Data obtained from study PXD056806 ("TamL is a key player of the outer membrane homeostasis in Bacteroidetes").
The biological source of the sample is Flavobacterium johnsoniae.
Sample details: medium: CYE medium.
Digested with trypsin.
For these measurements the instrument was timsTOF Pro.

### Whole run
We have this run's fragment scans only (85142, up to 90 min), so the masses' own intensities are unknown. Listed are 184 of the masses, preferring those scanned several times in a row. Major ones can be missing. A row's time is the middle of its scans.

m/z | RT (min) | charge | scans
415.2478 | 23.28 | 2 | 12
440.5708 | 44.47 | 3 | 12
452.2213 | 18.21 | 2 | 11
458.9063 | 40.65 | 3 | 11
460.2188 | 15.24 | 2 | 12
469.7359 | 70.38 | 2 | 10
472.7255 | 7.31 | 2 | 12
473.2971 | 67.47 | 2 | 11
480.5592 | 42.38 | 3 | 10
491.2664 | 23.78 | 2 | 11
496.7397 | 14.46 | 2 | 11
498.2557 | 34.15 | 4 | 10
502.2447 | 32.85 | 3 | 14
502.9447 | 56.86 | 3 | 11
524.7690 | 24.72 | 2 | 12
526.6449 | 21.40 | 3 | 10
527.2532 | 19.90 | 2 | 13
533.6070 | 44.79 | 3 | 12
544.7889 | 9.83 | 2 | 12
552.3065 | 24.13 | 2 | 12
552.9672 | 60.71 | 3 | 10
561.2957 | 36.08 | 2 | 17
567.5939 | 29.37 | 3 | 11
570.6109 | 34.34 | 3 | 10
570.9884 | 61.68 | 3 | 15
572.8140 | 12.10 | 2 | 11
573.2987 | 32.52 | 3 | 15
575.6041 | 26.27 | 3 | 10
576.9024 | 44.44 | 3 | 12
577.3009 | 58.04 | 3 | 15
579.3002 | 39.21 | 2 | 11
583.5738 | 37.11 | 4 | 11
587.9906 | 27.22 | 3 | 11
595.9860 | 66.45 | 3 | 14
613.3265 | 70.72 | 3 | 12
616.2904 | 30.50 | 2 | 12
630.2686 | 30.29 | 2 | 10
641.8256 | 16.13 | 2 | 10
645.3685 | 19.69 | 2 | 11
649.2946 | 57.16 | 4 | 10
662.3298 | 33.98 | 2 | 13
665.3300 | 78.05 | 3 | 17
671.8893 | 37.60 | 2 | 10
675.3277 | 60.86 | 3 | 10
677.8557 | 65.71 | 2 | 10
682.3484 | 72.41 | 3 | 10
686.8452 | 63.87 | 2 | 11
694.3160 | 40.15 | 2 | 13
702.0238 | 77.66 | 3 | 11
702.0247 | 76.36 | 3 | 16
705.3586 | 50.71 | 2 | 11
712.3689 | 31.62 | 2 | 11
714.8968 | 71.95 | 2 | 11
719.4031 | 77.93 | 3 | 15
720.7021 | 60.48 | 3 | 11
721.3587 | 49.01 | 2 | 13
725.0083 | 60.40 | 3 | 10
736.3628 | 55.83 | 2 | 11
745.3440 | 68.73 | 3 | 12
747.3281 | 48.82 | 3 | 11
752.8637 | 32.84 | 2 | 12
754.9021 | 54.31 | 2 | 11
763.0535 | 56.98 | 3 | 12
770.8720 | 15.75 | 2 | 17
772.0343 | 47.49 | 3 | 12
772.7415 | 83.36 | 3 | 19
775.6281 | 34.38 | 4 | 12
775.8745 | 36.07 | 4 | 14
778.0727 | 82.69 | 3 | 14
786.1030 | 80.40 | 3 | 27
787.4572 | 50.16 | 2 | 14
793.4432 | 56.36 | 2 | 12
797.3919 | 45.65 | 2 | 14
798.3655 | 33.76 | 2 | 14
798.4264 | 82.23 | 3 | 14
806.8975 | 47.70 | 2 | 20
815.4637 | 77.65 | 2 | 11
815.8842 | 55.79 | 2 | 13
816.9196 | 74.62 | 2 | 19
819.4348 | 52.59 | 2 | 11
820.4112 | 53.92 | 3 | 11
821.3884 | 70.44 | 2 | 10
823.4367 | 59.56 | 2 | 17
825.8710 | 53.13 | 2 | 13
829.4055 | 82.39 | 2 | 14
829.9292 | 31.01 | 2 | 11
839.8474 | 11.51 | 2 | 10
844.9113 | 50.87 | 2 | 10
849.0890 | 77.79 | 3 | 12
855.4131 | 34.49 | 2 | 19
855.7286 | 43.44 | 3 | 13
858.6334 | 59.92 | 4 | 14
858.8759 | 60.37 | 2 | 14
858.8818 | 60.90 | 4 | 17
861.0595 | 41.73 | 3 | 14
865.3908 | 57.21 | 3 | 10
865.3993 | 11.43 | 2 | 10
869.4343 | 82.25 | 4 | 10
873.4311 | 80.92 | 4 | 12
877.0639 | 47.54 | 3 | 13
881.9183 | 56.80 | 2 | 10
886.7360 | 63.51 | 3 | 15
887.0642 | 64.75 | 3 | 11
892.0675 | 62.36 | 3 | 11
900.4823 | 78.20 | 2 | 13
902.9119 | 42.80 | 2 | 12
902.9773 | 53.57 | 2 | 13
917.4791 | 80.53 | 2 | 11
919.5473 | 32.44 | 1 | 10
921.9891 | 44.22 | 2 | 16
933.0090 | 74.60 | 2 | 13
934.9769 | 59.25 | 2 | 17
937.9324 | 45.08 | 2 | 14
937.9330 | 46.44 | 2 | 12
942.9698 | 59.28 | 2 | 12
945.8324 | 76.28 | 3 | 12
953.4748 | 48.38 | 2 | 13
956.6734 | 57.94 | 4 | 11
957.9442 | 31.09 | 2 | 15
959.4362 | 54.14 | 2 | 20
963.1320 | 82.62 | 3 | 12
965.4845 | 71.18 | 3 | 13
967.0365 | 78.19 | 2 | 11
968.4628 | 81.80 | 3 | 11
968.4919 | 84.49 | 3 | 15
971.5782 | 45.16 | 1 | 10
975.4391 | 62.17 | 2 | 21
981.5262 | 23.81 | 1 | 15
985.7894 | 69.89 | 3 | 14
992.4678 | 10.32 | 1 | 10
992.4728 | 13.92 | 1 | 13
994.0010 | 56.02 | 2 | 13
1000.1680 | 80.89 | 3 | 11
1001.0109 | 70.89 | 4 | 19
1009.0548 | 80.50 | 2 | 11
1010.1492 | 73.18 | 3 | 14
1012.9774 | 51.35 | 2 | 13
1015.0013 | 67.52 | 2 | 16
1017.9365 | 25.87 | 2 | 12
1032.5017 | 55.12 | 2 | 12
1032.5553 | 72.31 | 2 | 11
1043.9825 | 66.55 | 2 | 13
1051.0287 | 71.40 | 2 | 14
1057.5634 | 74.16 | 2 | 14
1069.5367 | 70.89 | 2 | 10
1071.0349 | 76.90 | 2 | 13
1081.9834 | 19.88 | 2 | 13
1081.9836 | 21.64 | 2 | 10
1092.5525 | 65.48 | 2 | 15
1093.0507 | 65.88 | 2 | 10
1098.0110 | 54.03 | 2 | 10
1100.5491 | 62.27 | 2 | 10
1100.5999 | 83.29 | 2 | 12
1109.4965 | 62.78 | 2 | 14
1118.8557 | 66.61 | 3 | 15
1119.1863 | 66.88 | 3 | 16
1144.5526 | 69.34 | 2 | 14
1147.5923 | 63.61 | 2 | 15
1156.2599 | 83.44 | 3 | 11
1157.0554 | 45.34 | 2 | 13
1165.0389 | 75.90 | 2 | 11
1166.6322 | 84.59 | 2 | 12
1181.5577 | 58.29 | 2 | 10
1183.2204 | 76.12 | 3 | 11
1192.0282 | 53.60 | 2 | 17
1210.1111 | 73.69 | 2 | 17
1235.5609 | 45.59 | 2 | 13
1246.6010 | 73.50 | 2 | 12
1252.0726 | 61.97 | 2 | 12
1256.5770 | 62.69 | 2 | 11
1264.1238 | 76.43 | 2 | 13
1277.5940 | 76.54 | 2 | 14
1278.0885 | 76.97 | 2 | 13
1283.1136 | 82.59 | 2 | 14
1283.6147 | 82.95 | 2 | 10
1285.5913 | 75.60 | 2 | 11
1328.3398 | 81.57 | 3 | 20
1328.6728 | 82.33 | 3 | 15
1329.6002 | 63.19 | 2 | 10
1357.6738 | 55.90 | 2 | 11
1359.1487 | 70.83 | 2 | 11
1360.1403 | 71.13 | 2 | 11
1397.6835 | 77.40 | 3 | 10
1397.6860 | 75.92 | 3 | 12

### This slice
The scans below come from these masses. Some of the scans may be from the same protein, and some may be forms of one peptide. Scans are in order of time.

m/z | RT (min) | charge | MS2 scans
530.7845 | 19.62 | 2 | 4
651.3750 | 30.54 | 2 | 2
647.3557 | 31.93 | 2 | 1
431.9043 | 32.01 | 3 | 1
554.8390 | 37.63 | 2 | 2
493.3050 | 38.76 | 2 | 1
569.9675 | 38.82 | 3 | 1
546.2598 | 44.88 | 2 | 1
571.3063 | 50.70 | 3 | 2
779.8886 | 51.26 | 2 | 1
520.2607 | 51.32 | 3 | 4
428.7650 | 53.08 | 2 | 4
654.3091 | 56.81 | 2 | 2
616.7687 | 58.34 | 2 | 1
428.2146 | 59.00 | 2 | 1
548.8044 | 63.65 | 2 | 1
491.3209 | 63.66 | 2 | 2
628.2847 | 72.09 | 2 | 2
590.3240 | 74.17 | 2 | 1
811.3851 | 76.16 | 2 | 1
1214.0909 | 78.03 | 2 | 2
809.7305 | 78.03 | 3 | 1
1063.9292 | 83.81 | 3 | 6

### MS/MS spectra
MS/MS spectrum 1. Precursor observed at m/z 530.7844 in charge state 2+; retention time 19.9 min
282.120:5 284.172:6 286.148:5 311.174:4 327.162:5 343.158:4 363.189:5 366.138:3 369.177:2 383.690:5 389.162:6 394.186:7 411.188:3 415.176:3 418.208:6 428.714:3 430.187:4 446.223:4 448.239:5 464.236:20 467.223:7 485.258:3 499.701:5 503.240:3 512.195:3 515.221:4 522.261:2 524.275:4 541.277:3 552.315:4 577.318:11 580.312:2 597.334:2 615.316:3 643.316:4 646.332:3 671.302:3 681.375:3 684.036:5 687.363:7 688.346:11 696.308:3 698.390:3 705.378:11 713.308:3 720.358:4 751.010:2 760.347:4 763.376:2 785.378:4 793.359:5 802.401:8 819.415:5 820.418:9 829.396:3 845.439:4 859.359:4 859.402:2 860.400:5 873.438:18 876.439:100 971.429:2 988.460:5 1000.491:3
Fragment ions:
363.189 y3
464.236 y4
577.318 y5
705.378 y6
819.415 y7
876.439 y8
597.334 b6
698.390 b7
446.223 y4-H2O
687.363 y6-H2O
688.346 y6-NH3
802.401 y7-NH3
859.402 y8-NH3
467.223 b5-NH3
580.312 b6-NH3
Best hit: ALGNQLTTDK (99%)

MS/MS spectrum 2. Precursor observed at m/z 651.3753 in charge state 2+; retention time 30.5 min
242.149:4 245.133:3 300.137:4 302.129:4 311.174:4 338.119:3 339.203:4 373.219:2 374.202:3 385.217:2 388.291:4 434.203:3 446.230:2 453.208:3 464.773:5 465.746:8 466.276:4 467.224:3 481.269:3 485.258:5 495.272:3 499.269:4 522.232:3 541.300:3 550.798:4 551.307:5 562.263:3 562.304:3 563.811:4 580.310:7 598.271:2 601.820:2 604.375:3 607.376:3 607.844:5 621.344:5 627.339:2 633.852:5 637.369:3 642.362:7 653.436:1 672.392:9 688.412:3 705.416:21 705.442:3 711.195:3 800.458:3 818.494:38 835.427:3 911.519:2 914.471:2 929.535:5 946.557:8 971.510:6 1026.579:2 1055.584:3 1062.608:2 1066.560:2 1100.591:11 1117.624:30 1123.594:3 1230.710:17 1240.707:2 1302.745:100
Compared with scan 1, the neutral mass is about 241.18 Da heavier. Shifted by that mass: that scan's y3 to 604.375 (y5 here), y4 to 705.416 (y6 here), y5 to 818.494 (y7 here), y6 to 946.557 (y8 here), y8 to 1117.624 (y10 here).
Fragment ions:
388.291 y3
604.375 y5
705.416 y6
818.494 y7
946.557 y8
1117.624 y10
1230.710 y11
242.149 b3
914.471 b9
929.535 y8-NH3
464.773 y8-H2O++
1100.591 y10-NH3
550.798 y10-NH3++
467.224 b5-NH3
580.310 b6-NH3
642.362 precursor-H2O++
Best hit: ALGNQLTTDKLK (99%)

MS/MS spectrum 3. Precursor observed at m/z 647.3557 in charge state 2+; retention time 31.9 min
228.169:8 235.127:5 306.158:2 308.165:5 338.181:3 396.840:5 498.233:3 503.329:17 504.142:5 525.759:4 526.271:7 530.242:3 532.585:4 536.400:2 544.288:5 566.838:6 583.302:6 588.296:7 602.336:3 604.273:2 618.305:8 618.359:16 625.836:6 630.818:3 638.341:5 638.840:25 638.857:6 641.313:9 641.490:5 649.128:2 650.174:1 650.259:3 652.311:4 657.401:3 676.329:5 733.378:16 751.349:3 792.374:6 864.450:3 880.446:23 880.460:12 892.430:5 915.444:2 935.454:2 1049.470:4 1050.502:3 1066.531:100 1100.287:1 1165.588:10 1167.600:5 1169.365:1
Fragment ions:
503.329 y4
618.359 y5
733.378 y6
880.446 y7
1066.531 y8
1165.588 y9
583.302 y9++
228.169 b2
892.430 b7
544.288 b4-NH3
638.341 precursor-H2O++
638.840 precursor-NH3++
Best hit: KVWFDDTVKR (99%)

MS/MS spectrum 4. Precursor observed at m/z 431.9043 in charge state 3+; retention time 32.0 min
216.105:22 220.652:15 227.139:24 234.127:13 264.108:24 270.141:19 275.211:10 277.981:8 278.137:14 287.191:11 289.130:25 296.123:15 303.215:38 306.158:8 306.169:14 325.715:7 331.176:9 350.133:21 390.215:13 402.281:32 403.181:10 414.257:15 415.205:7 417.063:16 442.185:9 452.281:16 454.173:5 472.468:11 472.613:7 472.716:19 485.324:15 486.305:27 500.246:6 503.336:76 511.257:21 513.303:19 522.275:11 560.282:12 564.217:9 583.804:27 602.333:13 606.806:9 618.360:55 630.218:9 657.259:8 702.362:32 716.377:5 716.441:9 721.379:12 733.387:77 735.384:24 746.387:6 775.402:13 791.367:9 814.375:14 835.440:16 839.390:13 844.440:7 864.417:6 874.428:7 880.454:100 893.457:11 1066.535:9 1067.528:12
The same neutral mass as scan 3, in a different charge state and at about the same time. The peaks in common include scan 3's y4, y5, y6, y7 and y8.
Fragment ions:
303.215 y2
402.281 y3
503.336 y4
618.360 y5
733.387 y6
880.454 y7
1066.535 y8
414.257 b3
791.367 b6
485.324 y4-H2O
486.305 y4-NH3
Best hit: KVWFDDTVKR (99%)

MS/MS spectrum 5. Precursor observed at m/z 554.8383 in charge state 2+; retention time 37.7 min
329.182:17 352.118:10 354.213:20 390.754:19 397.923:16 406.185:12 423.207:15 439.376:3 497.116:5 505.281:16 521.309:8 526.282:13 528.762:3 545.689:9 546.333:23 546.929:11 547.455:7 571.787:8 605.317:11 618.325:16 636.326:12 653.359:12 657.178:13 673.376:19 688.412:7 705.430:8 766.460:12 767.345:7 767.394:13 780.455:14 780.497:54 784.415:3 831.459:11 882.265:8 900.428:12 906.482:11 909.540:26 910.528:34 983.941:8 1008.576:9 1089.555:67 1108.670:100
Fragment ions:
780.497 y7
390.754 y7++
909.540 y8
329.182 b3
653.359 b6
521.309 b5-H2O
546.333 precursor-NH3++
1108.670 precursor
Best hit: KAEPINLPVK (90%)

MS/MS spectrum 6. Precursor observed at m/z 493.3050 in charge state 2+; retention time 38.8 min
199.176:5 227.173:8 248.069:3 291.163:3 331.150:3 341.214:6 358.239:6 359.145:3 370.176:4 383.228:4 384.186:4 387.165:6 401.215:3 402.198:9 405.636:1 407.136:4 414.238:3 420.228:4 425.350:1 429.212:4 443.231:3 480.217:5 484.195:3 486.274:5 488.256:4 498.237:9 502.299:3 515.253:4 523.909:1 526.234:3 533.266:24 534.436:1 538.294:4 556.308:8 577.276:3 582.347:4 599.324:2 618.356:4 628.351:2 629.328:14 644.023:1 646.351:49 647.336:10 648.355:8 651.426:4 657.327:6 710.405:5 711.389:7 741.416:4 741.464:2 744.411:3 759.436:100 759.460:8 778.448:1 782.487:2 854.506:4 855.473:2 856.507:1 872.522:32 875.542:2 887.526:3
Fragment ions:
291.163 y3
533.266 y5
646.351 y6
759.436 y7
872.522 y8
227.173 b2
782.487 b7
401.215 y4-H2O
402.198 y4-NH3
515.253 y5-H2O
628.351 y6-H2O
629.328 y6-NH3
741.416 y7-H2O
854.506 y8-H2O
Best hit: ILIINQSGK (99%)

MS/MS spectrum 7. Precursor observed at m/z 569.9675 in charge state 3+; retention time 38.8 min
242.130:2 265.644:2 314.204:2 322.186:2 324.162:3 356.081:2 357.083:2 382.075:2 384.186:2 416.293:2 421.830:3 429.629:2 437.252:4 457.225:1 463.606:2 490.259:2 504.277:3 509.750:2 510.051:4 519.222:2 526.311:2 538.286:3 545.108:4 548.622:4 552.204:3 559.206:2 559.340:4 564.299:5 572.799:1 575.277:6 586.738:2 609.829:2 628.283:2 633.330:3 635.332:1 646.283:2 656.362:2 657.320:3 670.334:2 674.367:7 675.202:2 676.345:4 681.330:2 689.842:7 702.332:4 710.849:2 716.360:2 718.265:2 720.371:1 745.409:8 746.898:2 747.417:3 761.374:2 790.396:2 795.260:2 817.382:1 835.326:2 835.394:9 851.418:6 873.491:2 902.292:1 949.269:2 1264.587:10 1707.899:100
Fragment ions:
559.340 y5
674.367 y6
745.409 y7
873.491 y8
437.252 y8++
538.286 y10++
633.330 b5
720.371 b6
835.394 b7
575.277 b10++
1264.587 b11
314.204 y3-NH3
656.362 y6-H2O
817.382 b7-H2O
564.299 precursor-NH3+++
457.225 int. DDLI
Best hit: ITRFDSDKADDLIAK (99%)

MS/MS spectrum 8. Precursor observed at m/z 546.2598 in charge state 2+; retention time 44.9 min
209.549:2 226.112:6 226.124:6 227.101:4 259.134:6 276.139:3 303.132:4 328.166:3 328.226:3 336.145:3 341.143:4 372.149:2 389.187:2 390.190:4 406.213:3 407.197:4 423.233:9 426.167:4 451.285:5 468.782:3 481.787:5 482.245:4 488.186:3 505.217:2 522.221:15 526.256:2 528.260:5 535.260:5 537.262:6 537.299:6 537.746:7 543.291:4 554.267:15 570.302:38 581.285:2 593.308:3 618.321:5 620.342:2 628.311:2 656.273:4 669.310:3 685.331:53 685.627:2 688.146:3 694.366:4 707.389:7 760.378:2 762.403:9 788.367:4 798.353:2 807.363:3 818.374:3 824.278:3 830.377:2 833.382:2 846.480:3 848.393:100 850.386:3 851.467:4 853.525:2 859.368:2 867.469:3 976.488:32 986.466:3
Fragment ions:
423.233 y3
570.302 y4
685.331 y5
848.393 y6
976.488 y7
407.197 b3
522.221 b4
406.213 y3-NH3
830.377 y6-H2O
227.101 b2-NH3
389.187 b3-H2O
798.353 b6-H2O
537.262 precursor-H2O++
537.746 precursor-NH3++
426.167 int. YDF
Best hit: DKYDFFTR (99%)

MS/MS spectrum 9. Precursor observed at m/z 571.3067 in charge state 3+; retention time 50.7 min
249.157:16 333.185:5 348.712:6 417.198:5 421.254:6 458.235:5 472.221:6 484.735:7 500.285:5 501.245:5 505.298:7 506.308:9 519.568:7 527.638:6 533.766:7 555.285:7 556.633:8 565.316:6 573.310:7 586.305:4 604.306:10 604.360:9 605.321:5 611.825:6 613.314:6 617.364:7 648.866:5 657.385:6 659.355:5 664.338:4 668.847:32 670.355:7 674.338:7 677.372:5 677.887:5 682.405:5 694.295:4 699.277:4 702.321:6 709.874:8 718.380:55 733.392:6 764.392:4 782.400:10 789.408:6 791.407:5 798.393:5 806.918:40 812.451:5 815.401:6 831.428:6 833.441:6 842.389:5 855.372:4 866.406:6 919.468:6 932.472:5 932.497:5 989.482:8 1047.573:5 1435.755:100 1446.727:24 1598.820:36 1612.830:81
Fragment ions:
505.298 y5
604.360 y6
611.825 y11++
668.847 y12++
1435.755 y13
718.380 y13++
1598.820 y14
604.306 b10++
709.874 y13-NH3++
791.407 y14-NH3++
674.338 b12-H2O++
249.157 a2
Best hit: LYVNREEGFVGTSLK (99%)

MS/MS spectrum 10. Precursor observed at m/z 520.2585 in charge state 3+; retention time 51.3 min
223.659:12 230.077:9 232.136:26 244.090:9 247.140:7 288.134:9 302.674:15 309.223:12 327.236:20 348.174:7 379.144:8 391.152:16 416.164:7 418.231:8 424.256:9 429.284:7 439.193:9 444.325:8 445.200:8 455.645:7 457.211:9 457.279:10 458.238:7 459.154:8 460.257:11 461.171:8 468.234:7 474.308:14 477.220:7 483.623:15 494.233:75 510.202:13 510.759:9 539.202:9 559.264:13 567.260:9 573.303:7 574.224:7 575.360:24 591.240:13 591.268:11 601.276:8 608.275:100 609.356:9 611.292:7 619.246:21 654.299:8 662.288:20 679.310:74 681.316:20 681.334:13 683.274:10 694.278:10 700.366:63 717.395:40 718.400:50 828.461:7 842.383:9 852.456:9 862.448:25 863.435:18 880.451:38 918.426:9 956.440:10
Fragment ions:
232.136 y2
494.233 y4
608.275 y5
679.310 y6
842.383 y7
956.440 y8
327.236 b3
474.308 b4
717.395 b6
880.451 b7
591.240 y5-NH3
662.288 y6-NH3
309.223 b3-H2O
457.279 b4-NH3
700.366 b6-NH3
862.448 b7-H2O
863.435 b7-NH3
852.456 a7
244.090 int. EN
Best hit: KVVFENYANFDGR (99%)

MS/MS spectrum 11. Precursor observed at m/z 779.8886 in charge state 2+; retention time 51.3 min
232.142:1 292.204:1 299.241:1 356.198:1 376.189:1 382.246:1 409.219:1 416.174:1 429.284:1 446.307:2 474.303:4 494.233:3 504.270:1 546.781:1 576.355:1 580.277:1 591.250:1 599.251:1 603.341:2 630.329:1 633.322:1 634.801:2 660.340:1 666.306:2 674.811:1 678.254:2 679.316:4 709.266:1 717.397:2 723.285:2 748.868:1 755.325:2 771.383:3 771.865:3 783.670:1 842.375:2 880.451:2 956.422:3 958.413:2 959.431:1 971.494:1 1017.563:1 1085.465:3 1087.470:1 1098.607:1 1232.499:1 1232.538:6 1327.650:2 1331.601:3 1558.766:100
The same neutral mass as scan 10, at another charge and at about the same time. The peaks in common include that scan's b4, b6, b7, y2, y4, y6, y7 and y8.
Fragment ions:
232.142 y2
494.233 y4
679.316 y6
842.375 y7
956.422 y8
1085.465 y9
1232.538 y10
1331.601 y11
666.306 y11++
474.303 b4
603.341 b5
717.397 b6
880.451 b7
1327.650 b11
591.250 y5-NH3
299.241 a3
771.383 precursor-NH3++
1558.766 precursor
376.189 int. VFE
Best hit: KVVFENYANFDGR (99%)

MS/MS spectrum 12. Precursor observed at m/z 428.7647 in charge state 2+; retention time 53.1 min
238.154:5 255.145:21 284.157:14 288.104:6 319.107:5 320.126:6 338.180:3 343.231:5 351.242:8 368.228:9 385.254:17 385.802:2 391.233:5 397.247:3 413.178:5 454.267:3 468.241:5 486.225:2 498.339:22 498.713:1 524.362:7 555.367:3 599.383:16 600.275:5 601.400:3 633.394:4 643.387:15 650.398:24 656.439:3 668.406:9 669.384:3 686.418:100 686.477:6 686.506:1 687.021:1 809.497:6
Fragment ions:
385.254 y3
498.339 y4
599.383 y5
686.418 y6
255.145 y2-NH3
368.228 y3-NH3
668.406 y6-H2O
669.384 y6-NH3
454.267 b5-H2O
Best hit: GISTLLPR (99%)

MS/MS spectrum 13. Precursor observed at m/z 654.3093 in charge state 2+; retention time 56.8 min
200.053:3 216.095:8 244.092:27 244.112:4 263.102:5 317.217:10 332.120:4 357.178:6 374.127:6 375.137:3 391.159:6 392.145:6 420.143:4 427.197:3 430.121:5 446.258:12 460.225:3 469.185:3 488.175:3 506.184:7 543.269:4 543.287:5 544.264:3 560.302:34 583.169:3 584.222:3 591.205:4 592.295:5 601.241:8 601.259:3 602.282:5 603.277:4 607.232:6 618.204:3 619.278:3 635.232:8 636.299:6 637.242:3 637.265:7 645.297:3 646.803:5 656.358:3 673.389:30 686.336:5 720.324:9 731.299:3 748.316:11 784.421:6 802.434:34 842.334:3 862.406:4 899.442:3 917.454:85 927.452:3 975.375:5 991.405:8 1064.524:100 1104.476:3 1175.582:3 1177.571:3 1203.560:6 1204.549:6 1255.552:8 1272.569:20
Fragment ions:
317.217 y3
446.258 y4
560.302 y5
673.389 y6
802.434 y7
917.454 y8
1064.524 y9
244.092 b2
391.159 b3
506.184 b4
635.232 b5
748.316 b6
991.405 b8
1104.476 b9
543.269 y5-NH3
656.358 y6-NH3
784.421 y7-H2O
899.442 y8-H2O
488.175 b4-H2O
618.204 b5-NH3
731.299 b6-NH3
216.095 a2
607.232 a5
645.297 precursor-H2O++
263.102 int. FD
357.178 int. ELN
392.145 int. EFD
Best hit: NEFDELNEIGK (99%)

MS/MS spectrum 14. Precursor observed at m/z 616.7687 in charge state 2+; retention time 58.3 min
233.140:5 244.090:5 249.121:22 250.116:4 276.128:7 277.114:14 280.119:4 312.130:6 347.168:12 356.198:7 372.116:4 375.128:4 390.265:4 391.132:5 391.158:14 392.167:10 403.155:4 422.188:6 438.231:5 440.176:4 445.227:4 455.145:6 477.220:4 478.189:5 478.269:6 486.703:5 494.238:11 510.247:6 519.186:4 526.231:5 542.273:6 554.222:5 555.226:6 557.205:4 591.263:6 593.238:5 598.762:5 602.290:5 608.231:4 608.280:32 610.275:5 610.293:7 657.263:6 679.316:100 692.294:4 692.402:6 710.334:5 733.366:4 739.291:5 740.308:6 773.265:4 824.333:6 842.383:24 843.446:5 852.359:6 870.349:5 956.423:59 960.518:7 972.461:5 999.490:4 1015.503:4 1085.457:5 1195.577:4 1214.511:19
Against scan 10, the neutral mass is about 326.23 Da lighter. The peaks in common include scan 10's y4, y5, y6, y7 and y8. Moved by the same mass: scan 10's b6 to 391.158 (b3 here), b7 to 554.222 (b4 here).
Fragment ions:
347.168 y3
494.238 y4
608.280 y5
679.316 y6
842.383 y7
956.423 y8
1085.457 y9
277.114 b2
391.158 b3
554.222 b4
739.291 b6
591.263 y5-NH3
608.231 b5-NH3
249.121 a2
526.231 a4
Best hit: FENYANFDGR (99%)

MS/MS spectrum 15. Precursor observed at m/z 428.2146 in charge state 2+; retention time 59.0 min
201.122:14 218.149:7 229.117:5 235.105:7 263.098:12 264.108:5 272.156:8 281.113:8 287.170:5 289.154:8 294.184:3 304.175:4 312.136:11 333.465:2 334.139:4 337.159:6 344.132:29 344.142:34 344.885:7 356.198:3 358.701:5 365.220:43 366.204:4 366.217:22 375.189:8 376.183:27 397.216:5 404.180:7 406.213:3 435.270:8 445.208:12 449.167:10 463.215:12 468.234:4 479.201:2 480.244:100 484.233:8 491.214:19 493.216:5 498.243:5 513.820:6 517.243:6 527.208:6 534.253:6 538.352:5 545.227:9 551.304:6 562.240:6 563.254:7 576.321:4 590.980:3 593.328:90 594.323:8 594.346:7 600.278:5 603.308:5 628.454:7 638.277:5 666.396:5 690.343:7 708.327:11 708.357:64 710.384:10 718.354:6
Fragment ions:
218.149 y2
365.220 y3
480.244 y4
593.328 y5
708.357 y6
263.098 b2
376.183 b3
491.214 b4
638.277 b5
201.122 y2-NH3
463.215 y4-NH3
690.343 y6-H2O
235.105 a2
229.117 int. DI
334.139 int. DFA
344.142 int. DID
Best hit: FDIDFAK (99%)

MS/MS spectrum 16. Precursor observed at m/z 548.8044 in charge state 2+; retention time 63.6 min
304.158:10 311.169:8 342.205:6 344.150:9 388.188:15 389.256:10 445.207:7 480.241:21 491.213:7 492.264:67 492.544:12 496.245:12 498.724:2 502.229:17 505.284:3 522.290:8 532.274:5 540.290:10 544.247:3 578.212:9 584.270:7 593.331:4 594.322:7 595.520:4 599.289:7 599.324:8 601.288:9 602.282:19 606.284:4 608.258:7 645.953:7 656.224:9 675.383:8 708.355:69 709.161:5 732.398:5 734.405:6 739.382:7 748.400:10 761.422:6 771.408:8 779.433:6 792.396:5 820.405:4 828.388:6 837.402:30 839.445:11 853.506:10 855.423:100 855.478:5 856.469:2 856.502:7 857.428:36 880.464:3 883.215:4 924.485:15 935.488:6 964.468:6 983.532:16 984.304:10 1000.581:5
Against scan 15, the neutral mass is about 241.18 Da heavier. Recurring here: scan 15's y4, y5 and y6. Shifted by that mass: scan 15's b4 to 732.398 (b6 here).
Fragment ions:
480.241 y4
593.331 y5
708.355 y6
855.423 y7
983.532 y8
492.264 y8++
389.256 b3
732.398 b6
837.402 y7-H2O
540.290 precursor-NH3++
491.213 int. FDID
Best hit: LKFDIDFAK (99%)

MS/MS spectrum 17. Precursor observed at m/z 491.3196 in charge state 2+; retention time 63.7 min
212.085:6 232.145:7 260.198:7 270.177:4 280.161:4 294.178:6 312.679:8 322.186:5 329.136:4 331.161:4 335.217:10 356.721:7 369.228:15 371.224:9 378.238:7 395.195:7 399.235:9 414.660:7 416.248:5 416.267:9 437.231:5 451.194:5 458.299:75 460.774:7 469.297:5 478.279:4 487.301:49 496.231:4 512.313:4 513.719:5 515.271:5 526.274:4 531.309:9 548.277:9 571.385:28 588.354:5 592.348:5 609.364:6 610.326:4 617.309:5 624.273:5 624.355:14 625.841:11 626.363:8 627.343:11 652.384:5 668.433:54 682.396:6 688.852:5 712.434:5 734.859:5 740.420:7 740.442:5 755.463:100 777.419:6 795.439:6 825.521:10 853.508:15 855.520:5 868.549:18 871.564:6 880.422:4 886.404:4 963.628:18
Fragment ions:
260.198 y2
458.299 y4
571.385 y5
668.433 y6
755.463 y7
378.238 y7++
868.549 y8
369.228 y7-H2O++
Best hit: LLSPIPTIK (99%)

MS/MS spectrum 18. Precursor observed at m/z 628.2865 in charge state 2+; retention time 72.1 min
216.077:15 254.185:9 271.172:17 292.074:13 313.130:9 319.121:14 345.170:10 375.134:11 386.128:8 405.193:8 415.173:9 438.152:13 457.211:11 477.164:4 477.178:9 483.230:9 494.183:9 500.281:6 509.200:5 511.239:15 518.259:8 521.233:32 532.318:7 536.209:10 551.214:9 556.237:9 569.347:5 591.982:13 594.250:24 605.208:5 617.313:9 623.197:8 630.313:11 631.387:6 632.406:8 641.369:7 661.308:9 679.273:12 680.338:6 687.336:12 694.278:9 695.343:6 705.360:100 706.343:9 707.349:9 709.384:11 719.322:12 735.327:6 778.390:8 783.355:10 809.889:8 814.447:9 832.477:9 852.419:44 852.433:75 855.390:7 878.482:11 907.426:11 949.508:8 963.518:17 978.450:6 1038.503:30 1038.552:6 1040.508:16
Fragment ions:
521.233 y5
705.360 y7
852.433 y8
1038.503 y9
551.214 b4
735.327 b6
687.336 y7-H2O
511.239 y9-NH3++
386.128 b3-H2O
375.134 int. GEMG
405.193 int. WFA
494.183 int. C[Carbamidomethyl]WF
Best hit: GC[Carbamidomethyl]WFALGEMGK (90%)

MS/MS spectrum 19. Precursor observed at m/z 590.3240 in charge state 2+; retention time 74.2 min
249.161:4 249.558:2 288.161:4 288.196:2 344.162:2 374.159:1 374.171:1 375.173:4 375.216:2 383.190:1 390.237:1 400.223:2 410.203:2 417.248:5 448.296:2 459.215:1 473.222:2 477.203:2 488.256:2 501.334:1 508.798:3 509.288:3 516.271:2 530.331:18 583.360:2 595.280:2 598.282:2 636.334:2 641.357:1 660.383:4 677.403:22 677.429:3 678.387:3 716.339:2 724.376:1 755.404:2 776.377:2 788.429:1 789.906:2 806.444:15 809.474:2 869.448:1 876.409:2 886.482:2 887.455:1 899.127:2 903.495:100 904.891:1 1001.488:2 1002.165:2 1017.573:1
Fragment ions:
417.248 y3
530.331 y4
677.403 y5
806.444 y6
903.495 y7
508.798 y8++
400.223 y3-NH3
660.383 y5-NH3
788.429 y6-H2O
886.482 y7-NH3
249.161 a2
374.171 int. PEF
Best hit: YLPEFIELR (99%)

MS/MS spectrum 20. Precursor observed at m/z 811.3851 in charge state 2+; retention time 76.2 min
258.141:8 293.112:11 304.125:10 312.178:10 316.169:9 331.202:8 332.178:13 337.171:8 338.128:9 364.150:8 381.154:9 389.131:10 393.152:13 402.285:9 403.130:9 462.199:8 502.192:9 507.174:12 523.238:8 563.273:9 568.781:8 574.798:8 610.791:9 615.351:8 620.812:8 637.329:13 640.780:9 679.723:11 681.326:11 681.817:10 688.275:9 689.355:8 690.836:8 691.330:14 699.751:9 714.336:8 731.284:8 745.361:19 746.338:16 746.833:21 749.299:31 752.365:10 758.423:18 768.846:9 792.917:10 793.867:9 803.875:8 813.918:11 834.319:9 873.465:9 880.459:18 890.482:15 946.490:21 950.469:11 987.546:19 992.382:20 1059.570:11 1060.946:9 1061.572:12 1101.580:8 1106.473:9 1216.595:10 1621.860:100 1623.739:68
Fragment ions:
332.178 y3
873.465 y8
689.355 y12++
507.174 b4
749.299 b6
992.382 b8
681.326 b12++
745.361 y13-NH3++
731.284 b6-H2O
364.150 a3
Best hit: N[Deamidated]EFDELNEIGKAEL (60%)

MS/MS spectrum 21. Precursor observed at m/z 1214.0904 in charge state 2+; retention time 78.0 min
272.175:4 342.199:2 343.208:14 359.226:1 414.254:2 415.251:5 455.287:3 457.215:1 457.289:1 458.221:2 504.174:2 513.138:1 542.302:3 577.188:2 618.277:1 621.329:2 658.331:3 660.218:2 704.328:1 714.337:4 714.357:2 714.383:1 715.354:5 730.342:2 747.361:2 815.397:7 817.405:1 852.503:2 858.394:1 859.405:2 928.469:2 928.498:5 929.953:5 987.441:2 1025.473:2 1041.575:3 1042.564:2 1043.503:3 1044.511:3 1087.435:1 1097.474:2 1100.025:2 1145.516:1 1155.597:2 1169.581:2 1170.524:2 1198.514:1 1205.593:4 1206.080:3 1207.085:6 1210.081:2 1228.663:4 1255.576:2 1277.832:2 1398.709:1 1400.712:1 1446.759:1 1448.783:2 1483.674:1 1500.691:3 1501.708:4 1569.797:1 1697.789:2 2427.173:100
Fragment ions:
272.175 y2
343.208 y3
414.254 y4
542.302 y6
714.357 y8
815.397 y9
928.498 y10
1041.575 y11
1155.597 y12
1398.709 y14
1569.797 y16
1043.503 y20++
1100.025 y21++
342.199 b3
455.287 b4
730.342 b6
858.394 b7
1198.514 b10-NH3
1205.593 precursor-NH3++
2427.173 precursor
Best hit: DLLIDC[Carbamidomethyl]QGNWGNILTGDGAAAPR (99%)

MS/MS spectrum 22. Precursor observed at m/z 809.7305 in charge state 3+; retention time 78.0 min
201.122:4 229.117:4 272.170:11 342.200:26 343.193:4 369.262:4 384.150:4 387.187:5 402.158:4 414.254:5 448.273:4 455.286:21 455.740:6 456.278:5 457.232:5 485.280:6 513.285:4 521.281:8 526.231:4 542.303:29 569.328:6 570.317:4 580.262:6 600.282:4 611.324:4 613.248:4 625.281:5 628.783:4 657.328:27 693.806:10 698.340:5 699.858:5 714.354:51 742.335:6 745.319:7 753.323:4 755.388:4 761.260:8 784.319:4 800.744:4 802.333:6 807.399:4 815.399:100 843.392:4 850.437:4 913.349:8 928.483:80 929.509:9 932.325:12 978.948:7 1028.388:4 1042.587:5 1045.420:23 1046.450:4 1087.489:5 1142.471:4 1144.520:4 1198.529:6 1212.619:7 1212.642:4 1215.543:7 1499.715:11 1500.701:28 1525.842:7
Same neutral mass as scan 21, at another charge and at about the same time. Recurring here: that scan's b3, b4, y2, y4, y6, y8, y9 and y10.
Fragment ions:
272.170 y2
414.254 y4
485.280 y5
542.303 y6
657.328 y7
714.354 y8
815.399 y9
928.483 y10
521.281 y11++
1212.642 y13
699.858 y14++
229.117 b2
342.200 b3
455.286 b4
570.317 b5
1215.543 b10
1499.715 b13
455.740 y10-H2O++
1198.529 b10-NH3
201.122 a2
387.187 int. LTGD
Best hit: DLLIDC[Carbamidomethyl]QGNWGNILTGDGAAAPR (99%)

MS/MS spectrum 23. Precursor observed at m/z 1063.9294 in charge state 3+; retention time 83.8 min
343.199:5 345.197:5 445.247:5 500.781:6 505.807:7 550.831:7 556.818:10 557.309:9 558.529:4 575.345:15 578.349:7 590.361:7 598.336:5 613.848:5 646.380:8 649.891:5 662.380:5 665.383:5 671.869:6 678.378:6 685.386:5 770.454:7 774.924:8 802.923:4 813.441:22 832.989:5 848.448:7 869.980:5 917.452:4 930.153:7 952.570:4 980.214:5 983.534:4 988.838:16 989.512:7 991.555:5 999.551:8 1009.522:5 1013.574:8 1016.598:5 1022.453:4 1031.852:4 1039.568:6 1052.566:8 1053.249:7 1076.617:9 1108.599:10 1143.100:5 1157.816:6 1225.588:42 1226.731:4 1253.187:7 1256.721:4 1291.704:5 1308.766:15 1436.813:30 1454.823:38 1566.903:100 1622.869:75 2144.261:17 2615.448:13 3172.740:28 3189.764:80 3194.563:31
Fragment ions:
575.345 y5
1076.617 y10
1291.704 y12
1622.869 y15
1039.568 y19++
1253.187 y23++
685.386 b6
343.199 b6++
1013.574 b9
556.818 b10++
1454.823 b13
832.989 b15++
2615.448 b24
802.923 y15-H2O++
1308.766 b12-H2O
1436.813 b13-H2O
991.555 b18-H2O++
1143.100 b21-NH3++
3189.764 precursor
445.247 int. IPFS
Best hit: ISQLDKNTLVITQIPFSTNTSSLIDSILK (90%)

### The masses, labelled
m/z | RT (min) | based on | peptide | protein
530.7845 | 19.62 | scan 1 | ALGNQLTTDK | Topoisomerase-4 subunit A (A0A1M5P390)
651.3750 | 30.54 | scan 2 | ALGNQLTTDKLK | Topoisomerase-4 subunit A (A0A1M5P390)
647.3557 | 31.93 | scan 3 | KVWFDDTVKR | Topoisomerase-4 subunit A (A0A1M5P390)
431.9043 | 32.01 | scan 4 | KVWFDDTVKR | Topoisomerase-4 subunit A (A0A1M5P390)
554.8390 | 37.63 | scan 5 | KAEPINLPVK | Topoisomerase-4 subunit A (A0A1M5P390)
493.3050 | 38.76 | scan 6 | ILIINQSGK | Topoisomerase-4 subunit A (A0A1M5P390)
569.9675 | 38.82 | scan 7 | ITRFDSDKADDLIAK | Topoisomerase-4 subunit A (A0A1M5P390)
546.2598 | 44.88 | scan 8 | DKYDFFTR | hemE
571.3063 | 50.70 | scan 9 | LYVNREEGFVGTSLK | Topoisomerase-4 subunit A (A0A1M5P390)
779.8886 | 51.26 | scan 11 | KVVFENYANFDGR | DUF805 domain-containing protein (A5FLN8)
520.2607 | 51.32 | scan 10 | KVVFENYANFDGR | DUF805 domain-containing protein (A5FLN8)
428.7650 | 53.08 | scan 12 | GISTLLPR | Topoisomerase-4 subunit A (A0A1M5P390)
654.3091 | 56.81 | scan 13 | NEFDELNEIGK | DUF805 domain-containing protein (A5FLN8)
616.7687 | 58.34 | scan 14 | FENYANFDGR | DUF805 domain-containing protein (A5FLN8)
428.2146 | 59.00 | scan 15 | FDIDFAK | Topoisomerase-4 subunit A (A0A1M5P390)
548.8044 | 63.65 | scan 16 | LKFDIDFAK | Topoisomerase-4 subunit A (A0A1M5P390)
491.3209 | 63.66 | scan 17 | LLSPIPTIK | hemE
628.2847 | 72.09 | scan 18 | GC[Carbamidomethyl]WFALGEMGK | hemE
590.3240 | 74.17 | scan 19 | YLPEFIELR | hemE
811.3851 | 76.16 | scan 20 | N[Deamidated]EFDELNEIGKAEL (uncertain) | DUF805 domain-containing protein (A5FLN8), if the peptide is right
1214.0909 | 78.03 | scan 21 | DLLIDC[Carbamidomethyl]QGNWGNILTGDGAAAPR | Topoisomerase-4 subunit A (A0A1M5P390)
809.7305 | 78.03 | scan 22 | DLLIDC[Carbamidomethyl]QGNWGNILTGDGAAAPR | Topoisomerase-4 subunit A (A0A1M5P390)
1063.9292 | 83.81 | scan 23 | ISQLDKNTLVITQIPFSTNTSSLIDSILK | Topoisomerase-4 subunit A (A0A1M5P390)

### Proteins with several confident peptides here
- Scans 1, 2, 3, 4, 5, 6, 7, 9, 12, 15, 16, 21, 22 and 23: 12 peptides of Topoisomerase-4 subunit A (SAMN05444388_105220, A0A1M5P390). These scans cover residues 141-163, 193-202, 275-303, 461-475, 533-547, 666-674, 701-718, 737-745 and 851-862 of its 906 residues.
- Scans 8, 17, 18 and 19: 4 peptides of Uroporphyrinogen decarboxylase (hemE, A5FLE7). These scans cover residues 30-46, 243-253 and 289-297 of its 341 residues.
- Scans 10, 11, 13 and 14: 3 peptides of DUF805 domain-containing protein (Fjoh_0838, A5FLN8). These scans cover residues 7-19 and 110-120 of its 123 residues. Scan 20 may belong here too.